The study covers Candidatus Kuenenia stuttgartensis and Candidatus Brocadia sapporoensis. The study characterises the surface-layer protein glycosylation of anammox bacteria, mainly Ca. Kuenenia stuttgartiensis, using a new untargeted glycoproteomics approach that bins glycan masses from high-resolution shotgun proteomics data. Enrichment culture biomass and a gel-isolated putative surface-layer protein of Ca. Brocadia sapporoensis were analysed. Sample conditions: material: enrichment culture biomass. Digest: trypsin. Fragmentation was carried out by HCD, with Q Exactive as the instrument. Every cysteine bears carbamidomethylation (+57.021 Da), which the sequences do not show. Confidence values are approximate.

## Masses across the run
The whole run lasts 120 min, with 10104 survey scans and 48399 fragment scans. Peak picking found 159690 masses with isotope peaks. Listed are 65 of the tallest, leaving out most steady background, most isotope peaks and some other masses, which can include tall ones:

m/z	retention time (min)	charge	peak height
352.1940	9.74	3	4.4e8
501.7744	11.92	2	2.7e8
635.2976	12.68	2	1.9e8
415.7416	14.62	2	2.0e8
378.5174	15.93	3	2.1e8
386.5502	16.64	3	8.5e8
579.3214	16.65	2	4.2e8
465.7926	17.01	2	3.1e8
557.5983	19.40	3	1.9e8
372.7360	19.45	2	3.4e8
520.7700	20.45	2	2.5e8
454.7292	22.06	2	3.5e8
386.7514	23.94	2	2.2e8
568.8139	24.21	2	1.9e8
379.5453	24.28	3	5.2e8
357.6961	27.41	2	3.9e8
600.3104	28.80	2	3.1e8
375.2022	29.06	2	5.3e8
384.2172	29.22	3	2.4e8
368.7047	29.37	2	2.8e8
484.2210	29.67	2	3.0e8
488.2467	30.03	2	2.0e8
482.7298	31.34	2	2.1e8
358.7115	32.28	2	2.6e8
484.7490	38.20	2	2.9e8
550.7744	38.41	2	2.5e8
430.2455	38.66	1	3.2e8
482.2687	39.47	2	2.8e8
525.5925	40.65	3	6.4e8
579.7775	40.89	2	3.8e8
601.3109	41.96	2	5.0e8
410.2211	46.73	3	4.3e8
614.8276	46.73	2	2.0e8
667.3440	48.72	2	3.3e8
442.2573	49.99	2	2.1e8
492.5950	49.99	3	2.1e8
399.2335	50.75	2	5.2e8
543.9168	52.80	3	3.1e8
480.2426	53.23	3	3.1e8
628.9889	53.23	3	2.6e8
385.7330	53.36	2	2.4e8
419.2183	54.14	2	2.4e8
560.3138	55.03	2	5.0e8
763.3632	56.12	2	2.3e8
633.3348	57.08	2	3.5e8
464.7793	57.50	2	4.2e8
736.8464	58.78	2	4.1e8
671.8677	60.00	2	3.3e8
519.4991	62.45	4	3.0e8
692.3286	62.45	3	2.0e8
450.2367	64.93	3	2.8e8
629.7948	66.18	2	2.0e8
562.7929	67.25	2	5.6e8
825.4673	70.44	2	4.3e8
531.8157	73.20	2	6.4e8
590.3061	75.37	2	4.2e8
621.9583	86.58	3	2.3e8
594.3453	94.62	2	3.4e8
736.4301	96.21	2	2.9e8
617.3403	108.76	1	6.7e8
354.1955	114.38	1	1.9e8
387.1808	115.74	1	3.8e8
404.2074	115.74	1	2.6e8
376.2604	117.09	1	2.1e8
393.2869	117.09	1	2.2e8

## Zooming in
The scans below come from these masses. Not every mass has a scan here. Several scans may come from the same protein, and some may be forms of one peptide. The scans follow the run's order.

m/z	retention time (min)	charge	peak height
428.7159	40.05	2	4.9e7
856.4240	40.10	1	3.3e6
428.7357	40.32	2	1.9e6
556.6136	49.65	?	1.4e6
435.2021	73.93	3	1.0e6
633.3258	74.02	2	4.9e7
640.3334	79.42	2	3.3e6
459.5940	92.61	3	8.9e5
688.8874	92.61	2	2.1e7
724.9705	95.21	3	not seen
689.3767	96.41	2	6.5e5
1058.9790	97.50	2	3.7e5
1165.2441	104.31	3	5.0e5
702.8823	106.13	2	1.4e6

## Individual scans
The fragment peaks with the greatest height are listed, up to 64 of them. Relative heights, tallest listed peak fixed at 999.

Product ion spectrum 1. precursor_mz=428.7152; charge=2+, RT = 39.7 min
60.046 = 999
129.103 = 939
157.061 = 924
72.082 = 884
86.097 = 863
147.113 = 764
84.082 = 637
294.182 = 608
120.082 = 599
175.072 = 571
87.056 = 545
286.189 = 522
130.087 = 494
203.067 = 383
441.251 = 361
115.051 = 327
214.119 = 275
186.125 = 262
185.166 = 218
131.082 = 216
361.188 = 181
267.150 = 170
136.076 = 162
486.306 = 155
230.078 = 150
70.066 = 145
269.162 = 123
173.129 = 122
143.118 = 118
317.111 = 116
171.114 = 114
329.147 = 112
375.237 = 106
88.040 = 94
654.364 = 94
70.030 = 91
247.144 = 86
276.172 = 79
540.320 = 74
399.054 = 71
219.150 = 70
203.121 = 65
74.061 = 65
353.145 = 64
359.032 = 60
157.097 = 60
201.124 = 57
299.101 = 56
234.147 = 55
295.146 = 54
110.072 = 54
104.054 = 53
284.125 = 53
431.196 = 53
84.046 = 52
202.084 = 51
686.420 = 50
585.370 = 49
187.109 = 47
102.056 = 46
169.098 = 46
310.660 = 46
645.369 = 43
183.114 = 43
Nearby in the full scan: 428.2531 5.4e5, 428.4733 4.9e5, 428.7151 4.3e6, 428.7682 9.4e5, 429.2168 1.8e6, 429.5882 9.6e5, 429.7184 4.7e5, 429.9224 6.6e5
Interpreted peaks: a1 60.046, V immonium 72.082, K-NH3 immonium 84.082, N immonium 87.056, D immonium 88.040, F immonium 120.082, y1-H2O 129.103, y1-NH3 130.087, y1 147.113, a2 175.072, b2 203.067, y2-H2O 276.172, y2 294.182, b3-H2O 299.101, b3 317.111, int(DNV) 329.147, int(NVF) 361.188, y3 441.251, y4 540.320, y5 654.364
Leading candidate: SDNVFFK [confident]
From: Hemerythrin-like domain-containing protein (KsCSTR_33310, Q1Q4G9, Kuenenia stuttgartiensis)

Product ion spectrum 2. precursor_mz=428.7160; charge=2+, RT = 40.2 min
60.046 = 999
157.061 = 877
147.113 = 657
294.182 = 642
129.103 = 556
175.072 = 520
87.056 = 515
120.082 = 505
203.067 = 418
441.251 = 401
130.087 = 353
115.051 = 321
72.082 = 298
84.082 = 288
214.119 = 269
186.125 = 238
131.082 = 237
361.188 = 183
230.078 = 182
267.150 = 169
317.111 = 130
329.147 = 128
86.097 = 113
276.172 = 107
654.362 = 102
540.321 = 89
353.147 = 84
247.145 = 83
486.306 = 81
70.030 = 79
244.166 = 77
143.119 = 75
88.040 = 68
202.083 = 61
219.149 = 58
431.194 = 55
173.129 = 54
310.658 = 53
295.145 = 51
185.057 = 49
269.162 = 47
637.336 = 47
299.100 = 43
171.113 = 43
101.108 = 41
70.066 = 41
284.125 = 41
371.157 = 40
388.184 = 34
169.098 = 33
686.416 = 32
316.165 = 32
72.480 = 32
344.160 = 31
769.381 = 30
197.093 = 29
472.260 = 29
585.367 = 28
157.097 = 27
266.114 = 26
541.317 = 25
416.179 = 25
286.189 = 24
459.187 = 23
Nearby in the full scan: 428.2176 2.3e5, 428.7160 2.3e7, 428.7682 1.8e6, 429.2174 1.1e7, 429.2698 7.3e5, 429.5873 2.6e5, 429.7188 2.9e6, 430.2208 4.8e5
The same precursor as scan 1 and at about the same time. The peaks in common include scan 1's b2, b3, y1, y2, y3, y4 and y5.
Interpreted peaks: a1 60.046, V immonium 72.082, K-NH3 immonium 84.082, N immonium 87.056, D immonium 88.040, K immonium 101.108, F immonium 120.082, y1-H2O 129.103, y1-NH3 130.087, y1 147.113, a2 175.072, b2-H2O 185.057, int(NV-CO) 186.125, int(DN-CO) 202.083, b2 203.067, int(NV) 214.119, int(VF-CO) 219.149, int(DN) 230.078, int(VF) 247.145, int(FF-CO) 267.150, y2-H2O 276.172, y2 294.182, int(FF) 295.145, b3-H2O 299.100, b3 317.111, int(DNV) 329.147, int(NVF) 361.188, a4 388.184, b4 416.179, y3 441.251, y4 540.321, y5-NH3 637.336, y5 654.362
Leading candidate: SDNVFFK [confident]
From: Hemerythrin-like domain-containing protein (KsCSTR_33310, Q1Q4G9, Kuenenia stuttgartiensis)

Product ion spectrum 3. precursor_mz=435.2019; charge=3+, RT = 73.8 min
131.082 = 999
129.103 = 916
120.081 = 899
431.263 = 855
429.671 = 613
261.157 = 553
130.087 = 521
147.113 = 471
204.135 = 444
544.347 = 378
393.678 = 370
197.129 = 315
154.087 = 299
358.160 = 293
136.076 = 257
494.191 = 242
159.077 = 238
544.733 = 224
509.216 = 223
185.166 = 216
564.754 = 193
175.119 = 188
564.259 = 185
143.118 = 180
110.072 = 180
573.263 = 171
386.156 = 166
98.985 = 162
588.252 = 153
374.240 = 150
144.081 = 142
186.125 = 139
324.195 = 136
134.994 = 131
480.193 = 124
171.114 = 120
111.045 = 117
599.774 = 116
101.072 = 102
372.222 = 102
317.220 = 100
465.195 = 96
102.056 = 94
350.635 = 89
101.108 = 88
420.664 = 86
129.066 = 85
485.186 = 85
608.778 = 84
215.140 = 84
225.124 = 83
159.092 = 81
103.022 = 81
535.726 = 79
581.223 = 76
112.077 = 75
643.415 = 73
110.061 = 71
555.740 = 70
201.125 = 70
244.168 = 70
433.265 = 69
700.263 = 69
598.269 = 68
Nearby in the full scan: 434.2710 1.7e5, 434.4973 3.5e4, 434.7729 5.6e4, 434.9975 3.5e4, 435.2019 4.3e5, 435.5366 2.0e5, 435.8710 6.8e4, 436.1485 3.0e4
Interpreted peaks: Q immonium 101.072, K immonium 101.108, E immonium 102.056, F immonium 120.081, y1-H2O 129.103, y1-NH3 130.087, a2 131.082, y1 147.113, b2 159.077, y2-H2O 186.125, y2 204.135, y3 317.220, y10-H2O++ 564.259, y10-NH3++ 564.754, y10++ 573.263, y5-H2O 581.223, y11-H2O++ 599.774, y11++ 608.778
Leading candidate: SAAQSFIDELGK with a calcium ion in place of two protons (+37.947 Da) (unlocalised) [possible]
From: Hemerythrin-like domain-containing protein (KsCSTR_33310, Q1Q4G9, Kuenenia stuttgartiensis), if the peptide is right

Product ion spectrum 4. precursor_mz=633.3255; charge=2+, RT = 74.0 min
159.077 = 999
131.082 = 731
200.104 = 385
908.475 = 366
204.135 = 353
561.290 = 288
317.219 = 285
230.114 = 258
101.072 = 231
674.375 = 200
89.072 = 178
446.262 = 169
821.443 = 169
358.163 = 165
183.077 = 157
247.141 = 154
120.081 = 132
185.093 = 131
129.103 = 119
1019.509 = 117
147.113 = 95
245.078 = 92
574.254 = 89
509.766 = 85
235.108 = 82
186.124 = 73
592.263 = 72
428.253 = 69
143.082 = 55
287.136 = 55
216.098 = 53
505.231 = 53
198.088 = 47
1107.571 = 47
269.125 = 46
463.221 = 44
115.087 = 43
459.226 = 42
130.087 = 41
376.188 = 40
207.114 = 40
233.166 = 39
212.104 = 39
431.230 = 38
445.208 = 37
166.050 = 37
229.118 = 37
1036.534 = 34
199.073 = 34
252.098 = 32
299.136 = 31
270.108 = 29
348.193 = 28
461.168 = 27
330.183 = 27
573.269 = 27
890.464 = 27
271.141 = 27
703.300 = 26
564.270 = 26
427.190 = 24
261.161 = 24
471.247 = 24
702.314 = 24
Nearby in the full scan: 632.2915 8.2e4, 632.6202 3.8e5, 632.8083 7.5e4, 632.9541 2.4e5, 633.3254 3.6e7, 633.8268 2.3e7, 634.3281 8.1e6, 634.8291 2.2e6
Interpreted peaks: Q immonium 101.072, int(AA-CO) 115.087, F immonium 120.081, y1-H2O 129.103, y1-NH3 130.087, a2 131.082, int(AA) 143.082, y1 147.113, b2 159.077, y2-H2O 186.124, int(QS-H2O) 198.088, int(AQ) 200.104, y2 204.135, int(SF-CO) 207.114, b3-H2O 212.104, int(QS) 216.098, int(ID) 229.118, b3 230.114, int(FI-CO) 233.166, int(SF) 235.108, int(DE) 245.078, int(FI) 261.161, int(AQS-H2O) 269.125, int(AAQ) 271.141, int(AQS) 287.136, y3 317.219, int(SFI-H2O) 330.183, int(SFI) 348.193, int(IDE) 358.163, int(FID) 376.188, b5-H2O 427.190, y4-H2O 428.253, b5 445.208, y4 446.262, int(SFID) 463.221, int(IDEL) 471.247, int(FIDE) 505.231, y9-H2O++ 509.766, y5 561.290, y6 674.375, y7 821.443, y8-H2O 890.464, y8 908.475, y9-NH3 1019.509, y9 1036.534, y10 1107.571
Leading candidate: SAAQSFIDELGK [confident]
From: Hemerythrin-like domain-containing protein (KsCSTR_33310, Q1Q4G9, Kuenenia stuttgartiensis)

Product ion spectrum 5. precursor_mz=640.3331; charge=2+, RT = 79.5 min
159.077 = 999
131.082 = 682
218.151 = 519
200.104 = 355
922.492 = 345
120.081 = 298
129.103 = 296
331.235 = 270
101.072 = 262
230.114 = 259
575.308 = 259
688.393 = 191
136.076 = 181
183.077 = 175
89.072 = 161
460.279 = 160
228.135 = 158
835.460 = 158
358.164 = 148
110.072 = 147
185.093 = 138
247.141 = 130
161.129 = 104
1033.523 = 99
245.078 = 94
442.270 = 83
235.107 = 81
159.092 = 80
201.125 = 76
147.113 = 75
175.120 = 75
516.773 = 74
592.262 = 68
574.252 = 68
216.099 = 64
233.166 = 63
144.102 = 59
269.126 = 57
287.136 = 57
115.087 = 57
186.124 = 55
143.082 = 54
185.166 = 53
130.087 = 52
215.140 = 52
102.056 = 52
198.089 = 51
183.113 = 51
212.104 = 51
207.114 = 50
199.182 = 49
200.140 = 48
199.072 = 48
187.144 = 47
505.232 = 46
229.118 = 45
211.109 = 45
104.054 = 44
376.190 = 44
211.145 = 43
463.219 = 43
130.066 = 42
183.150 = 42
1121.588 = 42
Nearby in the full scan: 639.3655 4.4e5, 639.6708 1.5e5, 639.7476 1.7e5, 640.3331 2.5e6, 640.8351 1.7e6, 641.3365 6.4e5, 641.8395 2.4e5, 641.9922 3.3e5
Interpreted peaks: -
Leading candidate: no confident match

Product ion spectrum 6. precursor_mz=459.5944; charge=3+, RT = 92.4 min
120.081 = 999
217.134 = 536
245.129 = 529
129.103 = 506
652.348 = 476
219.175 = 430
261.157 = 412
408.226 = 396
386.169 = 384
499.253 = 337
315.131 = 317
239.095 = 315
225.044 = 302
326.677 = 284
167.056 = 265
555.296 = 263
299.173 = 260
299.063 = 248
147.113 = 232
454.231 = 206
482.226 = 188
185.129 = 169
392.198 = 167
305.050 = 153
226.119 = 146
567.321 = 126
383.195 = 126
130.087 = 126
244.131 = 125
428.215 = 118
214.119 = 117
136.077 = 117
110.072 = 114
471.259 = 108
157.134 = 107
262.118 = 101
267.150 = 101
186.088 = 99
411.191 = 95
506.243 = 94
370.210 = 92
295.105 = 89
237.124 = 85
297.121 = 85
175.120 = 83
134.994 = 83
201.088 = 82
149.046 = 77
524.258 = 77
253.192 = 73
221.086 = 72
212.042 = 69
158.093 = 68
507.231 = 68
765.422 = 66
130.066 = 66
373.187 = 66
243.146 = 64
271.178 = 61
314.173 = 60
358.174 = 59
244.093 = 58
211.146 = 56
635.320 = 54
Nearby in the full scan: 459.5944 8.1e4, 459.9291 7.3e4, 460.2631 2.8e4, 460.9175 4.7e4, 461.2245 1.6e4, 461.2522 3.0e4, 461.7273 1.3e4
Interpreted peaks: F immonium 120.081, y1-H2O 129.103, y1-NH3 130.087, y1 147.113, a2 157.134, b2 185.129, y2-H2O 243.146, y2-NH3 244.131, y2 261.157, int(AEN-H2O) 297.121, int(NAL) 299.173, b3 314.173, int(AEN) 315.131, y5++ 326.677, int(AENA) 386.169, int(PFF) 392.198, y3 408.226, b4-NH3 411.191, b4 428.215, a5 471.259, b5-NH3 482.226, b5 499.253, int(PFFN) 506.243, y4 555.296, y5-NH3 635.320, y5 652.348
Leading candidate: IAENALLPFFNK [confident]
From: Hemerythrin-like domain-containing protein (KsCSTR_33310, Q1Q4G9, Kuenenia stuttgartiensis)

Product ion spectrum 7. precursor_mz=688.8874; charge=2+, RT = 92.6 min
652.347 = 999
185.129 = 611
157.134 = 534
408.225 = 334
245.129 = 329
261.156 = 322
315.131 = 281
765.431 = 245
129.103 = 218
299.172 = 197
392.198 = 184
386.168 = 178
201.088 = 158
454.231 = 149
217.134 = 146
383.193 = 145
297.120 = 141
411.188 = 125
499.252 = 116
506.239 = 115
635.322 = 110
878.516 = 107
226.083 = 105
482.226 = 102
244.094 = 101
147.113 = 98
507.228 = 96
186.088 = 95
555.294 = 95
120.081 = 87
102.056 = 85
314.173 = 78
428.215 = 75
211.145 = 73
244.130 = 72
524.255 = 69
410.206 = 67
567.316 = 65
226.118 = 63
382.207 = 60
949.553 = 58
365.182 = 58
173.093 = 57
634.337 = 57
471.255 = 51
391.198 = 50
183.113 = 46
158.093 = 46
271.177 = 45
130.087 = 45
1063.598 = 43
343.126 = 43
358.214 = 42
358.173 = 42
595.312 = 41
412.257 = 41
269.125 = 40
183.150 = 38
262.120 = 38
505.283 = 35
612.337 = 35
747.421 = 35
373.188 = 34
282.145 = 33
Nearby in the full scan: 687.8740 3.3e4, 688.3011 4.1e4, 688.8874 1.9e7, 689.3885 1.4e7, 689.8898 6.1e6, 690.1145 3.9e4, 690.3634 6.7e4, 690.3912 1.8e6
The same neutral mass as scan 6, in a different charge state and at about the same time. The peaks in common include that scan's b3, b4, b5, y1, y2, y3, y4 and y5.
Interpreted peaks: E immonium 102.056, F immonium 120.081, y1-H2O 129.103, y1-NH3 130.087, y1 147.113, a2 157.134, int(NA-CO) 158.093, int(AE-CO) 173.093, int(LP-CO) 183.150, b2 185.129, int(NA) 186.088, int(AE) 201.088, int(LP) 211.145, int(PF-CO) 217.134, int(EN-H2O) 226.083, int(EN) 244.094, y2-NH3 244.130, int(PF) 245.129, y2 261.156, int(FN) 262.120, int(AEN-H2O) 297.120, int(NAL) 299.172, b3 314.173, int(AEN) 315.131, int(LPF) 358.214, int(AENA) 386.168, y3-NH3 391.198, int(PFF) 392.198, y3 408.225, b4-H2O 410.206, b4-NH3 411.188, int(NALL) 412.257, b4 428.215, a5 471.255, b5-NH3 482.226, b5 499.252, int(LPFF) 505.283, int(PFFN) 506.239, y4 555.294, b6-NH3 595.312, b6 612.337, y5-NH3 635.322, y5 652.347, y6 765.431, y7 878.516, y8 949.553, y9 1063.598
Leading candidate: IAENALLPFFNK [confident]
From: Hemerythrin-like domain-containing protein (KsCSTR_33310, Q1Q4G9, Kuenenia stuttgartiensis)

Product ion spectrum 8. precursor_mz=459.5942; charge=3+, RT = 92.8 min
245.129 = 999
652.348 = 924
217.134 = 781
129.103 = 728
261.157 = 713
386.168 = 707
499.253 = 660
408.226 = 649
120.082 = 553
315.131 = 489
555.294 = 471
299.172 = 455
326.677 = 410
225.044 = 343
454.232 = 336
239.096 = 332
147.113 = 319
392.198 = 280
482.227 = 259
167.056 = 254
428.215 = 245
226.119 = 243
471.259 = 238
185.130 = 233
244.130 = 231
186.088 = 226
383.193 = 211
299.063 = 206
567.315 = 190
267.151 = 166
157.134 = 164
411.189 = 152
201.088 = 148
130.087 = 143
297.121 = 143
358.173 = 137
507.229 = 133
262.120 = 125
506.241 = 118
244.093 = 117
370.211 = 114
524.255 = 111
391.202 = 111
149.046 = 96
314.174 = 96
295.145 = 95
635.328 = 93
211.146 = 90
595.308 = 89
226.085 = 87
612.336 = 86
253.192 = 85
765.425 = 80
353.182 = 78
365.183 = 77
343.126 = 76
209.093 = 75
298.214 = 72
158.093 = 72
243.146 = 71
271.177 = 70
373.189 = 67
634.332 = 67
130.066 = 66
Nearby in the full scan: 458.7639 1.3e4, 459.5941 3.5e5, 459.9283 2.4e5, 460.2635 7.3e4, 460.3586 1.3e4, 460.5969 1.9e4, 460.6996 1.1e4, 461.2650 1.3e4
Same neutral mass as scan 7, at another charge and at about the same time. Shared peaks include that scan's b5, b6, y1, y2, y3, y4, y5 and y6.
Interpreted peaks: F immonium 120.082, y1-H2O 129.103, y1-NH3 130.087, y1 147.113, a2 157.134, int(NA-CO) 158.093, b2 185.130, int(NA) 186.088, int(AE) 201.088, int(LP) 211.146, int(PF-CO) 217.134, int(EN-H2O) 226.085, y2-H2O 243.146, int(EN) 244.093, y2-NH3 244.130, int(PF) 245.129, y2 261.157, int(FN) 262.120, int(FF-CO) 267.151, int(FF) 295.145, int(AEN-H2O) 297.121, int(ALL) 298.214, int(NAL) 299.172, b3 314.174, int(AEN) 315.131, y5++ 326.677, int(AENA) 386.168, y3-NH3 391.202, int(PFF) 392.198, y3 408.226, b4-NH3 411.189, b4 428.215, a5 471.259, b5-NH3 482.227, b5 499.253, int(PFFN) 506.241, y4 555.294, b6-NH3 595.308, b6 612.336, y5 652.348, y6 765.425
Leading candidate: IAENALLPFFNK [confident]
From: Hemerythrin-like domain-containing protein (KsCSTR_33310, Q1Q4G9, Kuenenia stuttgartiensis)

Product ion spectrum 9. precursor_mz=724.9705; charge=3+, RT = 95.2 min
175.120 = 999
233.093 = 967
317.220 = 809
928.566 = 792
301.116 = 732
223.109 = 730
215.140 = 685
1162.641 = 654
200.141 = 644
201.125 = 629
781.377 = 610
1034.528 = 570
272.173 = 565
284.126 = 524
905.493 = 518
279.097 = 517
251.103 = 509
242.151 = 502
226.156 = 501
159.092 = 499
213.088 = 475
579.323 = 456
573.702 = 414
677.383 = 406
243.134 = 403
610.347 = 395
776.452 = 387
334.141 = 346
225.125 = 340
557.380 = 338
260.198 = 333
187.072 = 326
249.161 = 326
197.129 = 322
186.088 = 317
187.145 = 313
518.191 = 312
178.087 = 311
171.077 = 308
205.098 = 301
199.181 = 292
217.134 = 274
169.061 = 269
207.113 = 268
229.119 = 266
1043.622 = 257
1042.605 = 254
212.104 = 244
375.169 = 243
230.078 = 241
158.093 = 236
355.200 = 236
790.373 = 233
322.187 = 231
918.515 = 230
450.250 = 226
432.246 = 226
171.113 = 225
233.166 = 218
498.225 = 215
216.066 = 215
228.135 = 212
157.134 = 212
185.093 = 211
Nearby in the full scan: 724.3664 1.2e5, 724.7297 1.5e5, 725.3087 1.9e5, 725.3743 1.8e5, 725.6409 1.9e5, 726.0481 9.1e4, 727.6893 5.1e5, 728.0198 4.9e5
Interpreted peaks: a2 223.109, b2-H2O 233.093, b2 251.103, y2 260.198, y3 317.220, b3-H2O 334.141, y4 432.246, y7 781.377
Leading candidate: YSTPDAVDSGDFVSDFDGIK plus a calcium ion in place of two protons (+37.947 Da), site not determined [possible]
From: Hemerythrin-like domain-containing protein (KsCSTR_33310, Q1Q4G9, Kuenenia stuttgartiensis), if the peptide is right

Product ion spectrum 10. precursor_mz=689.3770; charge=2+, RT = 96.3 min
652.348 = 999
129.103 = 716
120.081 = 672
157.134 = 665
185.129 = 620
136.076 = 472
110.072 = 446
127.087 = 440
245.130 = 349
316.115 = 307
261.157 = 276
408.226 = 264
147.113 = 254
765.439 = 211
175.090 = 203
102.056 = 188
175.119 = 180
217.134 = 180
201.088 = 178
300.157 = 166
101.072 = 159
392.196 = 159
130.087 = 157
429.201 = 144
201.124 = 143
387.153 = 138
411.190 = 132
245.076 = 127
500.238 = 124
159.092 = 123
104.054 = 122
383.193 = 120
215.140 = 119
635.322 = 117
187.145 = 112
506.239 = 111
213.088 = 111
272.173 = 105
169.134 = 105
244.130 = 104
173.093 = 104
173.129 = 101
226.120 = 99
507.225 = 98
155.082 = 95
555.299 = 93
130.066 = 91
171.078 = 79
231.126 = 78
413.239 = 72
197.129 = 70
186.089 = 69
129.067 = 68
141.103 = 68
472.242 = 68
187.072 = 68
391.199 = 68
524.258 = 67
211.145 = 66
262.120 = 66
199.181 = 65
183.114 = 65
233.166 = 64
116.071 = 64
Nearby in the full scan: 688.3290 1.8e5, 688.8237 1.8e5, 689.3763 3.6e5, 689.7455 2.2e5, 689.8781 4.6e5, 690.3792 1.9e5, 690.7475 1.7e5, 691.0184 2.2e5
Relative to scan 6, this peptide measures about 0.98 Da heavier. Shared peaks include that scan's b2, y1, y2, y3, y4 and y5. Moved by the same mass: that scan's b4 to 429.201, b5 to 500.238.
Interpreted peaks: E immonium 102.056, F immonium 120.081, y1-H2O 129.103, y1-NH3 130.087, y1 147.113, a2 157.134, int(AE-CO) 173.093, b2 185.129, int(N(+0.98)A) 187.072, int(AE) 201.088, int(LP) 211.145, int(PF-CO) 217.134, y2-NH3 244.130, int(EN(+0.98)) 245.076, int(PF) 245.130, y2 261.157, int(FN) 262.120, int(N(+0.98)AL) 300.157, int(AEN(+0.98)) 316.115, int(AEN(+0.98)A) 387.153, y3-NH3 391.199, int(PFF) 392.196, y3 408.226, b4-H2O 411.190, int(N(+0.98)ALL) 413.239, b4 429.201, a5 472.242, b5 500.238, int(PFFN) 506.239, y4 555.299, y5-NH3 635.322, y5 652.348, y6 765.439
Leading candidate: IAEN(+0.98)ALLPFFNK [confident]
From: Hemerythrin-like domain-containing protein (KsCSTR_33310, Q1Q4G9, Kuenenia stuttgartiensis)

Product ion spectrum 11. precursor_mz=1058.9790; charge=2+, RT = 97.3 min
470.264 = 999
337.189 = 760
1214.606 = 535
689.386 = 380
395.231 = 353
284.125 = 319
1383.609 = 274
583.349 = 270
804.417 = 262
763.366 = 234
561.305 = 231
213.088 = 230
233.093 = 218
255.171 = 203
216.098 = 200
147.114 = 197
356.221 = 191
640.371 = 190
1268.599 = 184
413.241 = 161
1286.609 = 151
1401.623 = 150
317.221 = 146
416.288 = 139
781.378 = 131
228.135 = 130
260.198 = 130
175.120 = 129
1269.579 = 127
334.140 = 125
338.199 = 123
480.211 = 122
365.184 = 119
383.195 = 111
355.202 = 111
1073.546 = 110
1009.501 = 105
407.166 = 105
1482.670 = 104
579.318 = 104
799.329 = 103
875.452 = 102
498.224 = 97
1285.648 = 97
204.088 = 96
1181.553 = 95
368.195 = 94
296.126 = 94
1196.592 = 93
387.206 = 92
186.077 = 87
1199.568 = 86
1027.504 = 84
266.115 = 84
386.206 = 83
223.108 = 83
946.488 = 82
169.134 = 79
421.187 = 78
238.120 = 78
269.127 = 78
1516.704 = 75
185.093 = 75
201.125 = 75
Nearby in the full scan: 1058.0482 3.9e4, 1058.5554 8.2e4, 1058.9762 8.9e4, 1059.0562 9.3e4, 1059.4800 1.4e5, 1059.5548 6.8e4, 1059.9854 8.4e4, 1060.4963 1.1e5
Interpreted peaks: -
Leading candidate: no peptide assigned

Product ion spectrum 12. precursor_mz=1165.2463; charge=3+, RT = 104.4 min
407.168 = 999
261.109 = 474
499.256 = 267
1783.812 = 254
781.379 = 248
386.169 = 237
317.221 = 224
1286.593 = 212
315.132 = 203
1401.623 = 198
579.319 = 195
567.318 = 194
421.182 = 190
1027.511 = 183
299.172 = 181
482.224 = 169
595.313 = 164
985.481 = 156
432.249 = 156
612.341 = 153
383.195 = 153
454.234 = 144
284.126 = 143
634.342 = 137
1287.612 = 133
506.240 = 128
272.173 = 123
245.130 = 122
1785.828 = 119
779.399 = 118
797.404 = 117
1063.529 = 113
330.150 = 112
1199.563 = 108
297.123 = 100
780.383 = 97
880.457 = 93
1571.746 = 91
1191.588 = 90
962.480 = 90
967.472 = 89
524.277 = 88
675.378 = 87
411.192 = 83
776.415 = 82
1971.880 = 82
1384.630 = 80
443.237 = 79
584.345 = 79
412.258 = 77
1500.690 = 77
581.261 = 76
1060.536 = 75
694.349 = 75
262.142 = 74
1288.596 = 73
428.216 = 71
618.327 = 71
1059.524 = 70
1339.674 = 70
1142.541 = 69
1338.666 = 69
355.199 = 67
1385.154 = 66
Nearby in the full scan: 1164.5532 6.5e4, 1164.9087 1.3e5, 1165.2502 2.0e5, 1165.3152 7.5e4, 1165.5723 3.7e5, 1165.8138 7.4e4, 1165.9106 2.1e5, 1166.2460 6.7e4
Interpreted peaks: int(PDA) 284.126, int(AEN-H2O) 297.123, int(NAL) 299.172, int(AEN) 315.132, y3 317.221, int(PDAV) 383.195, int(AENA) 386.169, b4-NH3 411.192, int(NALL) 412.258, b4 428.216, y4 432.249, b5-NH3 482.224, b5 499.256, int(PFFN) 506.240, y5 579.319, a6 584.345, b6-NH3 595.313, b6 612.341, int(PFFNK) 634.342, y6 694.349, y7 781.379, int(PFFNKY) 797.404, y8 880.457, y9 1027.511, y10 1142.541, y11 1199.563, y12 1286.593, y25++ 1384.630, y13 1401.623, y14 1500.690, y15 1571.746, y17 1783.812, y19 1971.880
Leading candidate: IAENALLPFFNKYSTPDAVDSGDFVSDFDGIK at M+1 [probable] or IAENALLPFFN(+0.98)KYSTPDAVDSGDFVSDFDGIK [unlikely]
Either deamidation, or the instrument picked a heavier isotope.
From: Hemerythrin-like domain-containing protein (KsCSTR_33310, Q1Q4G9, Kuenenia stuttgartiensis)

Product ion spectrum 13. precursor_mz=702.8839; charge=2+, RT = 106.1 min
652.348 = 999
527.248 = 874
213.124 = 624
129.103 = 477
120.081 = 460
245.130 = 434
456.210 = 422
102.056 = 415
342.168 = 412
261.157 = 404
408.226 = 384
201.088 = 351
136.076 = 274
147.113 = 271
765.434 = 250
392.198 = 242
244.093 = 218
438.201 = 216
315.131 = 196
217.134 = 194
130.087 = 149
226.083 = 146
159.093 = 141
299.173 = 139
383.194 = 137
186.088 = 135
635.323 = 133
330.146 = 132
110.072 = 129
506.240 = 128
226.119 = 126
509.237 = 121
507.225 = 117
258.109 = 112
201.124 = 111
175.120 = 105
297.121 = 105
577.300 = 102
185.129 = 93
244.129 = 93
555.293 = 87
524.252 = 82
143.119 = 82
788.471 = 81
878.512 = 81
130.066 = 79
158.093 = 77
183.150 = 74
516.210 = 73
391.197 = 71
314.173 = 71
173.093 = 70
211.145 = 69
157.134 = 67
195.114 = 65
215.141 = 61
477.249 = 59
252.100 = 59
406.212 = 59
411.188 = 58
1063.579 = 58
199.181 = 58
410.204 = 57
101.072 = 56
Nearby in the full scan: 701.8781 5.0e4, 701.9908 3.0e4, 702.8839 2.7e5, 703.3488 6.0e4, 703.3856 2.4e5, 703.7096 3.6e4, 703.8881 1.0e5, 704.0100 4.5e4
Against scan 6, this peptide measures about 27.99 Da heavier. Recurring here: scan 6's y1, y2, y3, y4 and y5. Moved by the same mass: that scan's b2 to 213.124, b3 to 342.168, b4 to 456.210, b5 to 527.248.
Interpreted peaks: E immonium 102.056, F immonium 120.081, y1-H2O 129.103, y1-NH3 130.087, y1 147.113, int(NA-CO) 158.093, int(AE-CO) 173.093, int(LP-CO) 183.150, a2 185.129, int(NA) 186.088, b2-H2O 195.114, int(AE) 201.088, int(LP) 211.145, b2 213.124, int(PF-CO) 217.134, int(EN-H2O) 226.083, int(EN) 244.093, y2-NH3 244.129, int(PF) 245.130, y2 261.157, int(AEN-H2O) 297.121, int(NAL) 299.173, a3 314.173, int(AEN) 315.131, b3 342.168, y3-NH3 391.197, int(PFF) 392.198, y3 408.226, b4-H2O 438.201, b4 456.210, int(PFFN) 506.240, b5-H2O 509.237, b5 527.248, y4 555.293, y5-NH3 635.323, y5 652.348, y6 765.434, y7 878.512
Leading candidate: (+27.99)-IAENALLPFFNK [probable]
From: Hemerythrin-like domain-containing protein (KsCSTR_33310, Q1Q4G9, Kuenenia stuttgartiensis)

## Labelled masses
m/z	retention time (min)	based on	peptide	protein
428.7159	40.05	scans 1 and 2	SDNVFFK	Hemerythrin-like domain-containing protein (Q1Q4G9)
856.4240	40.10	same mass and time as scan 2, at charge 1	SDNVFFK	Hemerythrin-like domain-containing protein (Q1Q4G9)
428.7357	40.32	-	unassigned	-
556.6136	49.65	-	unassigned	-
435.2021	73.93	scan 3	SAAQSFIDELGK with a calcium ion in place of two protons (+37.947 Da); the site is not settled (only a guess)	Hemerythrin-like domain-containing protein (Q1Q4G9), if the peptide is right
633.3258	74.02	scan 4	SAAQSFIDELGK	Hemerythrin-like domain-containing protein (Q1Q4G9)
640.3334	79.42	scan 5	unassigned	-
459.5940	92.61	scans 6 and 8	IAENALLPFFNK	Hemerythrin-like domain-containing protein (Q1Q4G9)
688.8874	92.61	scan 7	IAENALLPFFNK	Hemerythrin-like domain-containing protein (Q1Q4G9)
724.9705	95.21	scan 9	YSTPDAVDSGDFVSDFDGIK with a calcium ion in place of two protons (+37.947 Da) (unlocalised) (only a guess)	Hemerythrin-like domain-containing protein (Q1Q4G9), if the peptide is right
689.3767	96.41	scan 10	IAEN(+0.98)ALLPFFNK	Hemerythrin-like domain-containing protein (Q1Q4G9)
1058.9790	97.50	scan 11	unassigned	-
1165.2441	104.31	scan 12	IAENALLPFFNKYSTPDAVDSGDFVSDFDGIK at M+1	Hemerythrin-like domain-containing protein (Q1Q4G9)
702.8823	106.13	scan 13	(+27.99)-IAENALLPFFNK	Hemerythrin-like domain-containing protein (Q1Q4G9)

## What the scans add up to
- Scans 1, 2, 4, 6, 7, 8, 10, 12 and 13: 4 peptides of Hemerythrin-like domain-containing protein (KsCSTR_33310, Q1Q4G9, Kuenenia stuttgartiensis). These scans cover residues 59-109 of its 132 residues. Scans 3 and 9 may belong here too.